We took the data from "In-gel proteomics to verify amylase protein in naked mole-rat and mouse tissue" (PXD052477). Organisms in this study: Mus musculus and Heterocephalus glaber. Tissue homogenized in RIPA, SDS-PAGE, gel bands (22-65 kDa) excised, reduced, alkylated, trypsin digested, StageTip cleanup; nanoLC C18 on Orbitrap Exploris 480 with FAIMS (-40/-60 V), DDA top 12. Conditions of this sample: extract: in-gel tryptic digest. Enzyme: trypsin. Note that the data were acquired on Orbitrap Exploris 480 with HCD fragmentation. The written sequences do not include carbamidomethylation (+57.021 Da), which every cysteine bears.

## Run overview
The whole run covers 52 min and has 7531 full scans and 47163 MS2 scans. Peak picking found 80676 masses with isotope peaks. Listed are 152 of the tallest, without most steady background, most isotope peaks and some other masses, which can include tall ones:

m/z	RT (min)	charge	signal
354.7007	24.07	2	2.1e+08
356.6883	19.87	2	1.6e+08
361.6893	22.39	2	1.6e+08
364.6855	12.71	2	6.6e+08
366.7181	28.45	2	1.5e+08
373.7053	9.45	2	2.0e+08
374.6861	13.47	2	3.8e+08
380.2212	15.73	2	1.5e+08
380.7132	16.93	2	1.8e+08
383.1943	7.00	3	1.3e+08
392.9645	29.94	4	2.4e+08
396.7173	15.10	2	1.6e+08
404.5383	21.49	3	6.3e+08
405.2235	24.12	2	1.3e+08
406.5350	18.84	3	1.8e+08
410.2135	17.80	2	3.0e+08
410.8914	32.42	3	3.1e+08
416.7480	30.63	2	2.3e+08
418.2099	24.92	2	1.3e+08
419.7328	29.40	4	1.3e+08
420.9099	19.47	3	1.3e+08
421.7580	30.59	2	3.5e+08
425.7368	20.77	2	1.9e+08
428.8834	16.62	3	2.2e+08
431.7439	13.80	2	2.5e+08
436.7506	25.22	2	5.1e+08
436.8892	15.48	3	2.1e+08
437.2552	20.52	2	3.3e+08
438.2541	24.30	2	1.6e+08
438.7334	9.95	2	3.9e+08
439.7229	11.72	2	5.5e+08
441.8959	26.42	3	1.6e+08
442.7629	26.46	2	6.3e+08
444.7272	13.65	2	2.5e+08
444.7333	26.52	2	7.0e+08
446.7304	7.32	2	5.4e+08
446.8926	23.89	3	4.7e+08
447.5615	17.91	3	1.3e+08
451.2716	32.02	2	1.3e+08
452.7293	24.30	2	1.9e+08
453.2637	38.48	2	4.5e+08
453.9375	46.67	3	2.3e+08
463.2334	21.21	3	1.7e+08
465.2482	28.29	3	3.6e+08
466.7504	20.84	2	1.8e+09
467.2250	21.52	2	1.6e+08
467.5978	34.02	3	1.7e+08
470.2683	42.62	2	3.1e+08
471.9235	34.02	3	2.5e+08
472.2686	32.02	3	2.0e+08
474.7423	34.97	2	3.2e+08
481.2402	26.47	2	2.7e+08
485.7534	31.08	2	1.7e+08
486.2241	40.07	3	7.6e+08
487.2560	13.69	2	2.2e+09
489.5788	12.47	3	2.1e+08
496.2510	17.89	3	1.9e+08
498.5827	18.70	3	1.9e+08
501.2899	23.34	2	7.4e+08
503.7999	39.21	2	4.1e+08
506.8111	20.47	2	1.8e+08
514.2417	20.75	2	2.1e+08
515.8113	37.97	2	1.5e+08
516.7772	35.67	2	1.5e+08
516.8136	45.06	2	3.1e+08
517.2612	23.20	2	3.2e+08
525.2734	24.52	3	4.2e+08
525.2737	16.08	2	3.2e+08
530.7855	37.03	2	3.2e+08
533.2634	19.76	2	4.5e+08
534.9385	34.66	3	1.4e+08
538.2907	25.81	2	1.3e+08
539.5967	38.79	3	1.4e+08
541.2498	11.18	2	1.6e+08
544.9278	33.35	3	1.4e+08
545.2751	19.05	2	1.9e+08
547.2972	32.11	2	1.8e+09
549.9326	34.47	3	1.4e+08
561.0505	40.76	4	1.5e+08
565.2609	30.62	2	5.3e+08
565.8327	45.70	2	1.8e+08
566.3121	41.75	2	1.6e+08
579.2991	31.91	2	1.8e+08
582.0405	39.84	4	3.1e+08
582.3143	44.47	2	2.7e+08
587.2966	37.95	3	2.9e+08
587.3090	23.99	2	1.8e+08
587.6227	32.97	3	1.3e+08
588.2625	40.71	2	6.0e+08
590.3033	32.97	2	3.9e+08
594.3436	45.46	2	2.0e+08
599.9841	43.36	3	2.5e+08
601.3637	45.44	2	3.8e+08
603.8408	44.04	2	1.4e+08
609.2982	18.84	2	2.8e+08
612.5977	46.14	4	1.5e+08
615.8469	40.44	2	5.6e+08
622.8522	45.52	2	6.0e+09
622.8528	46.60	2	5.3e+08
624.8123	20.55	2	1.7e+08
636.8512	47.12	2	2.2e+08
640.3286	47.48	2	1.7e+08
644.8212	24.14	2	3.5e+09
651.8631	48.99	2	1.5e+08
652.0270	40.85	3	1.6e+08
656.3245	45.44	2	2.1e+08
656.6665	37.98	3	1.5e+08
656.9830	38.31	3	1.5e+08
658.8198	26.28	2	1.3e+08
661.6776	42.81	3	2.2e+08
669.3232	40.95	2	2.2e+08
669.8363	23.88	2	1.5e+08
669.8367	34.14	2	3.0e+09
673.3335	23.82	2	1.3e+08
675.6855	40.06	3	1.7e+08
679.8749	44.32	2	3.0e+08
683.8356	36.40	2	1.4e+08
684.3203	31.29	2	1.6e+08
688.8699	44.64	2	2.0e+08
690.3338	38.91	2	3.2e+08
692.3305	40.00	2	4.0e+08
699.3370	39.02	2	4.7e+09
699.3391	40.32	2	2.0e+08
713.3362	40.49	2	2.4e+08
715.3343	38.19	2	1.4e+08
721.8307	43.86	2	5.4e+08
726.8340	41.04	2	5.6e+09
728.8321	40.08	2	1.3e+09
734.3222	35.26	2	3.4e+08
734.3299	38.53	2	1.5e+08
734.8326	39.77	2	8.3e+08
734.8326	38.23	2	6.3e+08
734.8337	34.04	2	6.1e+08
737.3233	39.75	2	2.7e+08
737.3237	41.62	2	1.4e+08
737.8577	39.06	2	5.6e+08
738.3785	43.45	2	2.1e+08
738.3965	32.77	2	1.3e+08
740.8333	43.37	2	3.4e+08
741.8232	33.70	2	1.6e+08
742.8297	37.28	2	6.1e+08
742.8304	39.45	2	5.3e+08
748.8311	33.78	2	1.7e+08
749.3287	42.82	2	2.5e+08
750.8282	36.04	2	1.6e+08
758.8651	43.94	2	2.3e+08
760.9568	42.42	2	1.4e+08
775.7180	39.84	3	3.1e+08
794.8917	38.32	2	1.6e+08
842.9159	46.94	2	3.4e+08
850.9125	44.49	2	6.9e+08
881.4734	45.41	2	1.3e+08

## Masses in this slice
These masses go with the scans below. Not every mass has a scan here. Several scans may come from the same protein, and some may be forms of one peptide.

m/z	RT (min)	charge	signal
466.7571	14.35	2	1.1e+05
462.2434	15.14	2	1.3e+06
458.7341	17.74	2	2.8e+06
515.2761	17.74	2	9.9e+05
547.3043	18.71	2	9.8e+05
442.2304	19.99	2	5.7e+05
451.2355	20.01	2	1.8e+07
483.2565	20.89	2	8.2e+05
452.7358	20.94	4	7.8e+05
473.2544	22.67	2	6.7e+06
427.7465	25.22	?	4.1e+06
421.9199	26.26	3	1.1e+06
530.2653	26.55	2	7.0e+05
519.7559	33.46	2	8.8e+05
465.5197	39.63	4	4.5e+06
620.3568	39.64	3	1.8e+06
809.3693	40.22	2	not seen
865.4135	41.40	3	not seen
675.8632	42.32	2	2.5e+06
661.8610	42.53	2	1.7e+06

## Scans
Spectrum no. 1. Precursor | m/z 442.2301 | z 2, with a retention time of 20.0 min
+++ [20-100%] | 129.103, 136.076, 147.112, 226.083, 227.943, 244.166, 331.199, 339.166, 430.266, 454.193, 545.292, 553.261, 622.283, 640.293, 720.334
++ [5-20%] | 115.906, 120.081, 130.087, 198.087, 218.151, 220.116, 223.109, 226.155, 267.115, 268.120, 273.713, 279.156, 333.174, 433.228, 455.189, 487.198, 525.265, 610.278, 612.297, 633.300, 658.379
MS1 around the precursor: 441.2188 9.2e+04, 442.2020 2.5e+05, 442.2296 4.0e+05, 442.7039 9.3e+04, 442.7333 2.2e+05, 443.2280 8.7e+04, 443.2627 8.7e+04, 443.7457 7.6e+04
Matched peaks:
129.103: y1-H2O
130.087: y1-NH3
147.112: y1
198.087: a2
226.083: b2
226.155: y2-H2O
244.166: y2
331.199: y3
339.166: b3
430.266: y4
433.228: parent-H2O++
454.193: b4
525.265: a5
545.292: y5
553.261: b5
612.297: a6
622.283: b6-H2O
640.293: b6
658.379: y6
Leading candidate: QD(-18.01)IDVSPK
Estimated probability: 0.85
Protein: Cytochrome P450 (LOC101706775, G5C9W4, Heterocephalus glaber)

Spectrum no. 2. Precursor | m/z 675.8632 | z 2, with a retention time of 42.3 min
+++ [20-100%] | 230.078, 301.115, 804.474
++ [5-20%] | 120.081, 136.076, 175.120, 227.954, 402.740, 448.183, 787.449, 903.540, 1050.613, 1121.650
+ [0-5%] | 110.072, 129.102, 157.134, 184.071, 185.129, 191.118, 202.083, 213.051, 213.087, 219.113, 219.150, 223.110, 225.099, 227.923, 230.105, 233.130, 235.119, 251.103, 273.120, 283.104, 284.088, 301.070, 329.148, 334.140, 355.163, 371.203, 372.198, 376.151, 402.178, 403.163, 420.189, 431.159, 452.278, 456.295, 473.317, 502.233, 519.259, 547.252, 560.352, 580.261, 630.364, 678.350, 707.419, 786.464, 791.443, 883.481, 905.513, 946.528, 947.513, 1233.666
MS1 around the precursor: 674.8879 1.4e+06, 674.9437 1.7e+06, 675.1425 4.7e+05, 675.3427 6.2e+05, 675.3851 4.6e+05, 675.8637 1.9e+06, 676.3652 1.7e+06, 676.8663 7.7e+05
Matched peaks:
120.081: imm F
175.120: y1
191.118: int(AF-CO)
202.083: a2
213.051: b2-NH3
219.113: int(AF)
230.078: b2
273.120: a3
283.104: b3-H2O
284.088: b3-NH3
301.115: b3
334.140: int(DAF)
402.740: y7++
420.189: a4
431.159: b4-NH3
448.183: b4
452.278: y8++
456.295: y4-NH3
473.317: y4
519.259: a5
547.252: b5
560.352: y5
630.364: int(PFSLGK)
707.419: y6
786.464: y7-H2O
787.449: y7-NH3
804.474: y7
903.540: y8
1050.613: y9
1121.650: y10
Leading candidate: NDAFVPFSLGKR
Estimated probability: 0.75
Could also be: NDAFVPFSIGKR [0.25]
The I/L forms fit the peaks equally well.
Protein: Cytochrome P450 (LOC101706775, G5C9W4, Heterocephalus glaber)

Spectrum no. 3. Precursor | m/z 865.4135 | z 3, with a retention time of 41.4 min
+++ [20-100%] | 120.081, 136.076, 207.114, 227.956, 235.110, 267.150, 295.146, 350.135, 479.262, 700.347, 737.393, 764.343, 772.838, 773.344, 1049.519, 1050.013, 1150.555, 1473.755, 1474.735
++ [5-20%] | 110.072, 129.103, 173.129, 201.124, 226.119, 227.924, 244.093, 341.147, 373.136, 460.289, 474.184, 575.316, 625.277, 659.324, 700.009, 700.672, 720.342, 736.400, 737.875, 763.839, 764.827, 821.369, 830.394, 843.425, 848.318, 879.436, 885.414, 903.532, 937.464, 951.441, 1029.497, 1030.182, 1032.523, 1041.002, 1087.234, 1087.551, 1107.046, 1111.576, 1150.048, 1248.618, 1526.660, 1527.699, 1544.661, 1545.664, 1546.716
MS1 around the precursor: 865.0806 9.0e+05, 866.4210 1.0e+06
Matched peaks:
110.072: imm H
120.081: imm F
129.103: y1-H2O
267.150: a2
295.146: b2
341.147: int(PQD)
479.262: y4
625.277: int(PQDFH)
736.400: y6
879.436: y14++
1041.002: y17-NH3++
1049.519: y17++
1050.013: y17++ 13C
1111.576: y9
1150.048: y19++
1150.555: y19++ 13C
1248.618: y10
1473.755: y12
Leading candidate: FFSNPQDFHPQHFLDEKGQFK via the M+1 peak
Estimated probability: 0.55
Could also be: FFSN(+0.98)PQDFHPQHFLDEKGQFK [0.15]; FFSNPQDFHPQ(+0.98)HFLDEKGQFK [0.15]; FFSNPQ(+0.98)DFHPQHFLDEKGQFK [0.05]
Protein: Cytochrome P450 (LOC101706775, G5C9W4, Heterocephalus glaber)

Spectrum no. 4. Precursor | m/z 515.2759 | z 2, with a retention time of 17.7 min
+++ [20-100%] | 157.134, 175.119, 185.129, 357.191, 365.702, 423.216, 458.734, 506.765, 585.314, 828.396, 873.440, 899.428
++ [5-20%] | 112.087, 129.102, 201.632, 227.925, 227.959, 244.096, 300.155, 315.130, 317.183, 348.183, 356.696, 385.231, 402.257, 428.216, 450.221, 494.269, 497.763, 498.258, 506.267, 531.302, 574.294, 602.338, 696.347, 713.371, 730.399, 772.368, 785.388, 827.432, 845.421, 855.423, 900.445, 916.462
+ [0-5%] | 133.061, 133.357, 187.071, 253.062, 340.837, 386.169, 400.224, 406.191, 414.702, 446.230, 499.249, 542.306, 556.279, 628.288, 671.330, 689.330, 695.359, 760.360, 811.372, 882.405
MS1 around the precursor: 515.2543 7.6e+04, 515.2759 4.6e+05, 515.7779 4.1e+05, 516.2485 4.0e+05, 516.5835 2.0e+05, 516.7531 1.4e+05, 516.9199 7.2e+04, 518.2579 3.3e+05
Matched peaks:
112.087: imm R-NH3
157.134: a2
175.119: y1
185.129: b2
187.071: int(AD)
300.155: b3
315.130: int(ADQ)
356.696: y6-H2O++
357.191: y6-NH3++
365.702: y6++
385.231: y3-NH3
386.169: int(ADQA)
402.257: y3
414.702: y7-NH3++
423.216: y7++
428.216: b4
450.221: y8-NH3++
458.734: y8++
499.249: b5
506.267: parent-H2O++
506.765: parent-NH3++
531.302: y4
585.314: y5-NH3
602.338: y5
628.288: b6
713.371: y6-NH3
730.399: y6
828.396: y7-NH3
845.421: y7
855.423: b8
899.428: y8-NH3
916.462: y8
Leading candidate: LADQAEARR
Estimated probability: 0.99
Protein: Large ribosomal subunit protein eL19 (Rpl19, P84099, Mus musculus)

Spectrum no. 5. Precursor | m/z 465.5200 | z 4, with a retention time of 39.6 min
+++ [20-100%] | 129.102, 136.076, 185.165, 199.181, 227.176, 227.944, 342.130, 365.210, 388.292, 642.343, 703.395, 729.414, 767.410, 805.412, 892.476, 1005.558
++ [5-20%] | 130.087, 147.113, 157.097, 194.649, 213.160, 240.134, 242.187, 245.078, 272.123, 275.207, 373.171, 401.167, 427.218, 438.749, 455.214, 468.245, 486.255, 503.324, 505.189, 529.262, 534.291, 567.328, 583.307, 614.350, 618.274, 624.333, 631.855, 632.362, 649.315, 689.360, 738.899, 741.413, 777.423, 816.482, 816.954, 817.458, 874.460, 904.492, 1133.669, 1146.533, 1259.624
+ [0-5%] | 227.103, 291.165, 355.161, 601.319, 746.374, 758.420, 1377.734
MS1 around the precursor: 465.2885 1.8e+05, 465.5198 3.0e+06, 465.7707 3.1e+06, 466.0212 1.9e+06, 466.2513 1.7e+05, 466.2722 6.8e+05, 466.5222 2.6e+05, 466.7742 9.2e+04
Matched peaks:
129.102: y1-H2O
130.087: y1-NH3
136.076: imm Y
147.113: y1
157.097: int(VG)
185.165: int(LV-CO)
194.649: y3++
199.181: a2
213.160: int(LV)
227.103: int(PE)
227.176: b2
242.187: int(KL)
245.078: int(DE)
272.123: int(GVD)
275.207: y2
342.130: int(PED)
355.161: int(DEK-H2O)
365.210: y6++
373.171: int(DEK)
388.292: y3
401.167: int(GVDE)
455.214: int(PEDI)
486.255: int(DEKL)
503.324: y4
505.189: int(YPED)
534.291: int(EKLY)
567.328: y9++
583.307: int(PEDIK)
614.350: b11++
631.855: y10++
632.362: y5
689.360: y11++
729.414: y6
738.899: y12++
767.410: y13++
816.954: y14++
817.458: y14++ 13C
874.460: y7-H2O
892.476: y7
1005.558: y8
1133.669: y9
1377.734: y11
Leading candidate: LLVGVDEKLYPEDIKK
Estimated probability: 0.99
Protein: ATP-citrate synthase (ACLY, A0A0P6JY01, Heterocephalus glaber)

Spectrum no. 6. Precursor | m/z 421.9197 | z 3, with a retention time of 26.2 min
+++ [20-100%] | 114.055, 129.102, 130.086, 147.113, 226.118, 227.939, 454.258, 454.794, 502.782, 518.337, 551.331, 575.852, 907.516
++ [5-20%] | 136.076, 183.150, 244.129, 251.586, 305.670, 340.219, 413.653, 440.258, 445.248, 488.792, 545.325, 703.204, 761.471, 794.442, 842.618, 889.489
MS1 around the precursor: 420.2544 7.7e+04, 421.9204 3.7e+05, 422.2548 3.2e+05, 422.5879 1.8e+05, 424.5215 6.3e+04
Matched peaks:
114.055: b1
129.102: y1-H2O
130.086: y1-NH3
147.113: y1
244.129: int(DK)
305.670: b5++
340.219: y3-NH3
445.248: b8-H2O++
454.258: b8++
502.782: b9++
518.337: y9++
551.331: int(PRPIS)
575.852: y10++
889.489: b8-H2O
907.516: b8
Leading candidate: (+42.01)-ADKPRPISPLK
Estimated probability: 0.99
Protein: Mitochondrial carnitine/acylcarnitine carrier protein (GW7_18599, G5AVL1, Heterocephalus glaber)

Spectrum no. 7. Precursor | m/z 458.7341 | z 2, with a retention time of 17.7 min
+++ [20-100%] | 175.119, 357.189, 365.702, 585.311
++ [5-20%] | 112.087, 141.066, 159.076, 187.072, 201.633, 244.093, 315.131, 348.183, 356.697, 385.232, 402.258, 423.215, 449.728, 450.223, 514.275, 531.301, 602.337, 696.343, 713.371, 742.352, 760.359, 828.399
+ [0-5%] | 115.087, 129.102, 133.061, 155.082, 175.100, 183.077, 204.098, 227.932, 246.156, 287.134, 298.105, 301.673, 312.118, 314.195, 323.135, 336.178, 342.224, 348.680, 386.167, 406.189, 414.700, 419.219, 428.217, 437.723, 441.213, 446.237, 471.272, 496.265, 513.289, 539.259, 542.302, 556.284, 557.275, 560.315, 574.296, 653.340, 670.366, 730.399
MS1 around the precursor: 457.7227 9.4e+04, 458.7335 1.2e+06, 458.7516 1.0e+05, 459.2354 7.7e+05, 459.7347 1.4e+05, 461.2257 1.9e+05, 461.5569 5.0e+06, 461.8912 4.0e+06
Against scan 4, this peptide measures about 113.08 Da lighter. The two peak together, so the shorter may have broken off the longer in the ion source. Recurring here: that scan's y1, y3, y4, y5, y6, y6++ and y7++. Shifted by that mass: that scan's b3 to 187.072 (b2 here), b4 to 315.131 (b3 here), b5 to 386.167 (b4 here), b8 to 742.352 (b7 here).
Matched peaks:
112.087: imm R-NH3
159.076: a2
175.119: y1
187.072: b2
244.093: int(DQ)
287.134: a3
298.105: b3-NH3
301.673: y5++
314.195: y2-NH3
315.131: b3
356.697: y6-H2O++
357.189: y6-NH3++
365.702: y6++
385.232: y3-NH3
386.167: b4
402.258: y3
414.700: y7-NH3++
423.215: y7++
449.728: parent-H2O++
450.223: parent-NH3++
513.289: y4-H2O
514.275: y4-NH3
531.301: y4
585.311: y5-NH3
602.337: y5
713.371: y6-NH3
730.399: y6
742.352: b7
828.399: y7-NH3
Leading candidate: ADQAEARR
Estimated probability: 0.99
Protein: Large ribosomal subunit protein eL19 (Rpl19, P84099, Mus musculus)

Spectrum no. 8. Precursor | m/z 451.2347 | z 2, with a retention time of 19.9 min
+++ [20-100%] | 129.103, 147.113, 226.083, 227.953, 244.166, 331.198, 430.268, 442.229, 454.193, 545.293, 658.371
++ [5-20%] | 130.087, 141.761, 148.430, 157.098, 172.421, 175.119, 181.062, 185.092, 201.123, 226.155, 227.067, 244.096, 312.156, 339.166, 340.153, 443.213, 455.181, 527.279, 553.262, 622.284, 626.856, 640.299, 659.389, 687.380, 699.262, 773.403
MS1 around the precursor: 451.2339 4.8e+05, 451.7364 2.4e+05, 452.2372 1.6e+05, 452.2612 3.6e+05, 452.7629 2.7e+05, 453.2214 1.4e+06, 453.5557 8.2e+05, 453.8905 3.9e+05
Compared with scan 1, this peptide measures about 18.01 Da heavier. Recurring here: scan 1's y1, y2, y3, y4, y5 and y6. Shifted by that mass: scan 1's b2 to 244.096.
Matched peaks:
129.103: y1-H2O
130.087: y1-NH3
147.113: y1
157.098: int(SP-CO)
185.092: int(SP)
226.083: b2-H2O
226.155: y2-H2O
227.067: b2-NH3
244.096: b2
244.166: y2
331.198: y3
339.166: b3-H2O
340.153: b3-NH3
430.268: y4
442.229: parent-H2O++
443.213: int(DIDV)
454.193: b4-H2O
455.181: b4-NH3
527.279: y5-H2O
545.293: y5
553.262: b5-H2O
640.299: b6-H2O
658.371: y6
773.403: y7
Leading candidate: QDIDVSPK
Estimated probability: 0.99
Protein: Cytochrome P450 (LOC101706775, G5C9W4, Heterocephalus glaber)

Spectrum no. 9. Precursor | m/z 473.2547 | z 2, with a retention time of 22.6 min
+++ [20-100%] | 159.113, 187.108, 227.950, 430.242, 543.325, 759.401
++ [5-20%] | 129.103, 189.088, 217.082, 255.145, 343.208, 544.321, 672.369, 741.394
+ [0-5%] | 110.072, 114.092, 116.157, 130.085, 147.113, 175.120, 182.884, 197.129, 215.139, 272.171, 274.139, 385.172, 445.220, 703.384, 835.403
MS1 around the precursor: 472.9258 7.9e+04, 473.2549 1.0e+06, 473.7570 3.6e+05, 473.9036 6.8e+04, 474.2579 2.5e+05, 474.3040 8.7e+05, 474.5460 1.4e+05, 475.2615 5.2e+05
Matched peaks:
159.113: a2
175.120: y1
187.108: b2
189.088: int(SE-CO)
217.082: int(SE)
255.145: y2-NH3
272.171: y2
274.139: b3
343.208: y3
385.172: b4-H2O
430.242: y4
543.325: y5
672.369: y6
741.394: y7-H2O
759.401: y7
Leading candidate: SVSELSAPR
Estimated probability: 0.99
Protein: Mitochondrial carnitine/acylcarnitine carrier protein (GW7_18599, G5AVL1, Heterocephalus glaber)

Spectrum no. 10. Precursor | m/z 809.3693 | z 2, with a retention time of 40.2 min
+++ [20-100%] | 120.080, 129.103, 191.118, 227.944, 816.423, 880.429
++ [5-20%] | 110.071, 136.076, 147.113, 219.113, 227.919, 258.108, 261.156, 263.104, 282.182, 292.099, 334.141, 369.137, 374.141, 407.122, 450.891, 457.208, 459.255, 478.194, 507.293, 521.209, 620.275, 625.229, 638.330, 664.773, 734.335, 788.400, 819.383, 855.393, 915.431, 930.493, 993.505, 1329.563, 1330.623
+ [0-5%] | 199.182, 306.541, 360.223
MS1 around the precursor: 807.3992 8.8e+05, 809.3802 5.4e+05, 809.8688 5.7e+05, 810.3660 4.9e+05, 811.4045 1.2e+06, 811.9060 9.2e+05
Matched peaks:
120.080: imm F
129.103: y1-H2O
147.113: y1
191.118: a2
219.113: b2
261.156: y2
292.099: int(SGM(+15.99))
334.141: b3
360.223: y3
374.141: int(PM(+15.99)E)
407.122: int(DSGM(+15.99))
478.194: b5
507.293: y4
521.209: int(PM(+15.99)EF)
620.275: int(PM(+15.99)EFV)
625.229: b6
816.423: y7-CH4SO
880.429: y7
993.505: y8
Leading candidate: AFDSGM(+15.99)IPM(+15.99)EFVNK
Estimated probability: 0.99
Protein: ATP-citrate synthase (ACLY, A0A0P6JY01, Heterocephalus glaber)

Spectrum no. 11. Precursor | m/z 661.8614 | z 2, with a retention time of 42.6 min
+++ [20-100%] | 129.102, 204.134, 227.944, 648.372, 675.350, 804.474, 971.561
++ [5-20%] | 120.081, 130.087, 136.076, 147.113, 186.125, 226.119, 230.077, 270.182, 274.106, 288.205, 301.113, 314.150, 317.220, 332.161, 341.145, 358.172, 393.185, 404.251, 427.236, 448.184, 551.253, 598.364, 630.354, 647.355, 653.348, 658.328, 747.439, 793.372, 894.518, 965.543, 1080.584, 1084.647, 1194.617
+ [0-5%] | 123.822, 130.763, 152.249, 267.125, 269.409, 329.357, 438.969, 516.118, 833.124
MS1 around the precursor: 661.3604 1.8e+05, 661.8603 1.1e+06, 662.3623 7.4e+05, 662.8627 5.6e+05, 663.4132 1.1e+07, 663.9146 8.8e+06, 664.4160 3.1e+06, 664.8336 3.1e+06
Matched peaks:
120.081: imm F
129.102: y1-H2O
130.087: y1-NH3
147.113: y1
186.125: y2-H2O
204.134: y2
226.119: b2-NH3
230.077: int(ND)
301.113: int(NDA)
314.150: int(PFS-H2O)
317.220: y3
332.161: int(PFS)
341.145: b3-NH3
358.172: b3
404.251: y4
448.184: int(NDAF)
630.354: y6-H2O
647.355: a6
648.372: y6
653.348: parent-NH3++
658.328: b6-NH3
675.350: b6
747.439: y7
894.518: y8
965.543: y9
1080.584: y10
1194.617: y11
Leading candidate: KNDAFVPFSLGK
Estimated probability: 0.75
Could also be: KNDAFVPFSIGK [0.25]
The I/L forms fit the peaks equally well.
Protein: Cytochrome P450 (LOC101706775, G5C9W4, Heterocephalus glaber)

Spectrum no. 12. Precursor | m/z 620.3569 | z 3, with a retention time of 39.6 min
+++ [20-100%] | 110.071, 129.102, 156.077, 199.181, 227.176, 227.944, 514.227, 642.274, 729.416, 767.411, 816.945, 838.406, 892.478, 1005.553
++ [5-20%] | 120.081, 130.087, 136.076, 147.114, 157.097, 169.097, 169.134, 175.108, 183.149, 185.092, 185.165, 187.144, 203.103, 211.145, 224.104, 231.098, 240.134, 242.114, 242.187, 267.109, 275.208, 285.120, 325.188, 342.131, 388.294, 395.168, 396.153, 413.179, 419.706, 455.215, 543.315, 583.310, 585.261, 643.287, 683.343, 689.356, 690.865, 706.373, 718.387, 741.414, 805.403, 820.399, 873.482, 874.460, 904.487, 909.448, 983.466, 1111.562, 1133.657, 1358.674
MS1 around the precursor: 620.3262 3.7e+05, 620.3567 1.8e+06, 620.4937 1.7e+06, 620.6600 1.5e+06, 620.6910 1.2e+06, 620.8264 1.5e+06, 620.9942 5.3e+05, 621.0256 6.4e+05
Same neutral mass as scan 5, in a different charge state and at about the same time. The peaks in common include that scan's y3, y6, y7, y8, y9, y11++, y13++ and y14++.
Matched peaks:
129.102: y1-H2O
130.087: y1-NH3
136.076: imm Y
147.114: y1
199.181: a2
227.176: b2
275.208: y2
342.131: int(PED)
388.294: y3
455.215: int(PEDI)
583.310: int(PEDIK)
689.356: y11++
729.416: y6
767.411: y13++
816.945: y14++
873.482: y15++
874.460: y7-H2O
892.478: y7
1005.553: y8
1133.657: y9
Leading candidate: LLVGVDEKLYPEDIKK
Estimated probability: 0.99
Protein: ATP-citrate synthase (ACLY, A0A0P6JY01, Heterocephalus glaber)

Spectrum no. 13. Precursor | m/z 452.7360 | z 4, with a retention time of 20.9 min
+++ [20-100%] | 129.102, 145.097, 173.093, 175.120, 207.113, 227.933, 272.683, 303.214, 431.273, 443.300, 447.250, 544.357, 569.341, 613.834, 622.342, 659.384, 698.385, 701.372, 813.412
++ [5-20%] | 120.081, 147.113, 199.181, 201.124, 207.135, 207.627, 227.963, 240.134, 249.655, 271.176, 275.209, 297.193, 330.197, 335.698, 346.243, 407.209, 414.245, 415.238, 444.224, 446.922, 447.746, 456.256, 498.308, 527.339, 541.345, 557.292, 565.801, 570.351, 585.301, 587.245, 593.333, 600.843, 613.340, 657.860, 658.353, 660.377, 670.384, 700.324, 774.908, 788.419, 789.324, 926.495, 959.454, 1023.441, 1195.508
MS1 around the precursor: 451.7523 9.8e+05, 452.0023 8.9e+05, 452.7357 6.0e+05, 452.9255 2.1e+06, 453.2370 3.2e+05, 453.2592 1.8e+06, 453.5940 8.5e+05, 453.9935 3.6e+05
Matched peaks:
120.081: imm F
129.102: y1-H2O
145.097: a2
147.113: y1
173.093: b2
275.209: y2
346.243: y3
443.300: y4
593.333: y11++
657.860: y12++
701.372: y13++
774.908: y14++
Leading candidate: TASFSESRAEEVAPAKK
Estimated probability: 0.99
Protein: ATP-citrate synthase (ACLY, A0A0P6JY01, Heterocephalus glaber)
Likely co-fragmented peptide: LLRDAEDLQKR [z=3] - y1 175.120, y2 303.214, y3 431.273, b4 498.308, y4 544.357, b5 569.341, y5 659.384, b6 698.385, b7 813.412, b8 926.495

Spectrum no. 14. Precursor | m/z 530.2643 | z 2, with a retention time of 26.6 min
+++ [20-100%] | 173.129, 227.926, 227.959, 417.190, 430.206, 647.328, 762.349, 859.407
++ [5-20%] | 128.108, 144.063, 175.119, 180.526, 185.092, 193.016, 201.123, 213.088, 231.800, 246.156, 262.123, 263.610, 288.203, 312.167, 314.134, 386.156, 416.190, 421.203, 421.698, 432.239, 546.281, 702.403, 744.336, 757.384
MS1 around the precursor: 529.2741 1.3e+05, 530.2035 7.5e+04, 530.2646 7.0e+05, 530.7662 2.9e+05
Matched peaks:
173.129: a2
175.119: y1
185.092: int(PD-CO)
201.123: b2
213.088: int(PD)
246.156: y2
314.134: int(TPD)
421.203: y7-H2O++
421.698: y7-NH3++
430.206: y7++
432.239: y3
546.281: y4
647.328: y5
744.336: y6-H2O
762.349: y6
859.407: y7
Leading candidate: VTPDTNWAR
Estimated probability: 0.99
Protein: ATP-citrate synthase (ACLY, A0A0P6JY01, Heterocephalus glaber)

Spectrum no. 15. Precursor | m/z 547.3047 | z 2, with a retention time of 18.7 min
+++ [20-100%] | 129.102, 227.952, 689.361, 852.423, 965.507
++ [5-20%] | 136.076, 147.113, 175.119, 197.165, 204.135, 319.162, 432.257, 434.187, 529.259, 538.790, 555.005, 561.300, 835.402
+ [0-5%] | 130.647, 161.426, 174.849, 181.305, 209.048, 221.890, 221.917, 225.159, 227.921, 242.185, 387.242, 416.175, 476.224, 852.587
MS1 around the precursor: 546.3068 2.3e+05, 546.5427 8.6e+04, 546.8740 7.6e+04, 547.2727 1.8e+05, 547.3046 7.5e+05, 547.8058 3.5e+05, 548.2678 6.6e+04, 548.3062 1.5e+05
Matched peaks:
136.076: imm Y
175.119: y1
225.159: b2-NH3
242.185: b2
387.242: b3-H2O
432.257: y4
538.790: parent-NH3++
561.300: y5
689.361: y6
835.402: y7-NH3
852.423: y7
965.507: y8
Leading candidate: KLYQESGIR
Estimated probability: 0.99
Protein: Mitochondrial carnitine/acylcarnitine carrier protein (GW7_18599, G5AVL1, Heterocephalus glaber)

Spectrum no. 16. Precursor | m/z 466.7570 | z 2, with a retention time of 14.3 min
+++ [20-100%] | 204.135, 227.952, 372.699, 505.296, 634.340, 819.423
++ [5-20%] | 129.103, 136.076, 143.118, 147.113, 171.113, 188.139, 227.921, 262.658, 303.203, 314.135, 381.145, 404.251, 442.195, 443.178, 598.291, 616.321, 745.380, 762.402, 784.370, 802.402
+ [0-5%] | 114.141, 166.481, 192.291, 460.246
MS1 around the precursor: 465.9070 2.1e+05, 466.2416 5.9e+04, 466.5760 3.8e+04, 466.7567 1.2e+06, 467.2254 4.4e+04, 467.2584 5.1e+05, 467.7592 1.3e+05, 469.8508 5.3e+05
Matched peaks:
129.103: y1-H2O
143.118: a2
147.113: y1
171.113: b2
204.135: y2
303.203: y3
372.699: y7-H2O++
404.251: y4
505.296: y5
634.340: y6
745.380: y7-NH3
762.402: y7
802.402: y8-NH3
819.423: y8
Leading candidate: LGQETTVGK
Estimated probability: 0.99
Protein: ATP-citrate synthase (ACLY, A0A0P6JY01, Heterocephalus glaber)

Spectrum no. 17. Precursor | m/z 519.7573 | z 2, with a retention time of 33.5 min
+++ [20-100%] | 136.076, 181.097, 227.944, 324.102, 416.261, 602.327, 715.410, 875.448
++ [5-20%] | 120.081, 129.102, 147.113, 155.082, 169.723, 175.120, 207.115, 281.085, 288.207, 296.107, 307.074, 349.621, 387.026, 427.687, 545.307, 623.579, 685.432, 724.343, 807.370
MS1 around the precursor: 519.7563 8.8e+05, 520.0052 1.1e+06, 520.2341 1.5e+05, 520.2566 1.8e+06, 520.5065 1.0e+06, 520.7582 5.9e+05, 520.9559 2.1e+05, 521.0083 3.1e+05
Matched peaks:
136.076: imm Y
175.120: y1
296.107: a2
324.102: b2
416.261: y4
545.307: y5
602.327: y6
715.410: y7
875.448: y8
Leading candidate: YCLGEGLAR
Estimated probability: 0.99
Protein: Cytochrome P450 (LOC101706775, G5C9W4, Heterocephalus glaber)

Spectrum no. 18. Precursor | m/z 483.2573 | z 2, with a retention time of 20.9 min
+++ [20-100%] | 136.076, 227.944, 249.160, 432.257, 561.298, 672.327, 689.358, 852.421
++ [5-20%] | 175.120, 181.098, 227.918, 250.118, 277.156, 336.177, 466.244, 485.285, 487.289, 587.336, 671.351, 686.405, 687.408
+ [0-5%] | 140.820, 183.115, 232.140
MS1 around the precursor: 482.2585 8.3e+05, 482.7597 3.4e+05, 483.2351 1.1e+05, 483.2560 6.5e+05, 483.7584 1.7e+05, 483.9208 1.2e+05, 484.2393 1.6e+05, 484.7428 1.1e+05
Relative to scan 15, this peptide measures about 128.09 Da lighter. Recurring here: scan 15's y1, y4, y5, y6 and y7.
Matched peaks:
136.076: imm Y
175.120: y1
249.160: a2
277.156: b2
336.177: y6-H2O++
432.257: y4
561.298: y5
671.351: y6-H2O
672.327: y6-NH3
689.358: y6
852.421: y7
Leading candidate: LYQESGIR
Estimated probability: 0.99
Protein: Mitochondrial carnitine/acylcarnitine carrier protein (GW7_18599, G5AVL1, Heterocephalus glaber)

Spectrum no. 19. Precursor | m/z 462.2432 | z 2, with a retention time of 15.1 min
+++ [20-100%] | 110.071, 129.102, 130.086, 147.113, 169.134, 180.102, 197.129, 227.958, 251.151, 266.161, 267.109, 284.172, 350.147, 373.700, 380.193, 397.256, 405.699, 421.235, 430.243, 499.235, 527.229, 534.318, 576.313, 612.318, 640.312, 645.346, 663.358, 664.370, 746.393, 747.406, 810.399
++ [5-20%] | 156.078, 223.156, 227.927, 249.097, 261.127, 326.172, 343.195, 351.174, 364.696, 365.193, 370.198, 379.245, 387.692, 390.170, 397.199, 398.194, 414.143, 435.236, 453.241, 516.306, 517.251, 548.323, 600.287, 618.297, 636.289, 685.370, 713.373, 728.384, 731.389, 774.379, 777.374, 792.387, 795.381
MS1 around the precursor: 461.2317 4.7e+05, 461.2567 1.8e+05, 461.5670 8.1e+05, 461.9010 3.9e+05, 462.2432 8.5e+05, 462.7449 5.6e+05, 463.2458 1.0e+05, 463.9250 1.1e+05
Matched peaks:
110.071: imm H
129.102: y1-H2O
130.086: y1-NH3
147.113: y1
197.129: b2-CH4SO
261.127: b2
266.161: y2-H2O
284.172: y2
326.172: b3-CH4SO
373.700: y6-CH4SO++
379.245: y3-H2O
380.193: int(EHI)
390.170: b3
397.256: y3
405.699: y6++
414.143: int(M(+15.99)EH)
430.243: parent-CH4SO++
453.241: parent-H2O++
499.235: a4
516.306: y4-H2O
517.251: int(EHIH)
527.229: b4
534.318: y4
576.313: b5-CH4SO
612.318: a5
640.312: b5
645.346: y5-H2O
663.358: y5
713.373: b6-CH4SO
746.393: y6-CH4SO
777.374: b6
792.387: y6-H2O
810.399: y6
Leading candidate: LM(+15.99)EHIHK
Estimated probability: 0.99
Protein: Large ribosomal subunit protein eL19 (Rpl19, P84099, Mus musculus)

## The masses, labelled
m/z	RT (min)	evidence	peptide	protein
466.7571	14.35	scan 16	LGQETTVGK	ACLY
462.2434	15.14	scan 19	LM(+15.99)EHIHK	Rpl19
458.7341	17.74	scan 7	ADQAEARR	Rpl19
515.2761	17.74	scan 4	LADQAEARR	Rpl19
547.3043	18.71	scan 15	KLYQESGIR	Mitochondrial carnitine/acylcarnitine carrier protein (G5AVL1)
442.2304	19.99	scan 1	QD(-18.01)IDVSPK	Cytochrome P450 (G5C9W4)
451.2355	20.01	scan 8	QDIDVSPK	Cytochrome P450 (G5C9W4)
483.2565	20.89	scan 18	LYQESGIR	Mitochondrial carnitine/acylcarnitine carrier protein (G5AVL1)
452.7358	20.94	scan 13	TASFSESRAEEVAPAKK	ACLY
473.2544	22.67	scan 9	SVSELSAPR	Mitochondrial carnitine/acylcarnitine carrier protein (G5AVL1)
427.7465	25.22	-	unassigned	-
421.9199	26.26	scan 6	(+42.01)-ADKPRPISPLK	Mitochondrial carnitine/acylcarnitine carrier protein (G5AVL1)
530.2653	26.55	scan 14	VTPDTNWAR	ACLY
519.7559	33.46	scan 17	YCLGEGLAR	Cytochrome P450 (G5C9W4)
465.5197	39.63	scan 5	LLVGVDEKLYPEDIKK	ACLY
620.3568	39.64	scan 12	LLVGVDEKLYPEDIKK	ACLY
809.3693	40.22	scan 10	AFDSGM(+15.99)IPM(+15.99)EFVNK	ACLY
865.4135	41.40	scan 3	FFSNPQDFHPQHFLDEKGQFK via the M+1 peak (modification uncertain)	Cytochrome P450 (G5C9W4)
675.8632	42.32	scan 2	NDAFVPFSLGKR (I or L uncertain)	Cytochrome P450 (G5C9W4)
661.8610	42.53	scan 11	KNDAFVPFSLGK (I or L uncertain)	Cytochrome P450 (G5C9W4)

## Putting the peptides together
- Scans 1, 2, 3, 8, 11 and 17: 5 peptides of Cytochrome P450 (LOC101706775, G5C9W4, Heterocephalus glaber). These scans cover residues 408-450 and 473-480 of its 498 residues.
- Scans 4, 7 and 19: 3 peptides of Large ribosomal subunit protein eL19 (Rpl19, P84099, Mus musculus). These scans cover residues 138-144 and 155-163 of its 196 residues.
- Scans 5, 10, 12, 13, 14 and 16: 5 peptides of ATP-citrate synthase (ACLY, A0A0P6JY01, Heterocephalus glaber). These scans cover residues 34-42, 89-97, 152-167, 453-469 and 949-962 of its 1101 residues.
- Scans 6, 9, 15 and 18: 4 peptides of Mitochondrial carnitine/acylcarnitine carrier protein (GW7_18599, G5AVL1, Heterocephalus glaber). These scans cover residues 2-12, 158-166 and 213-221 of its 311 residues.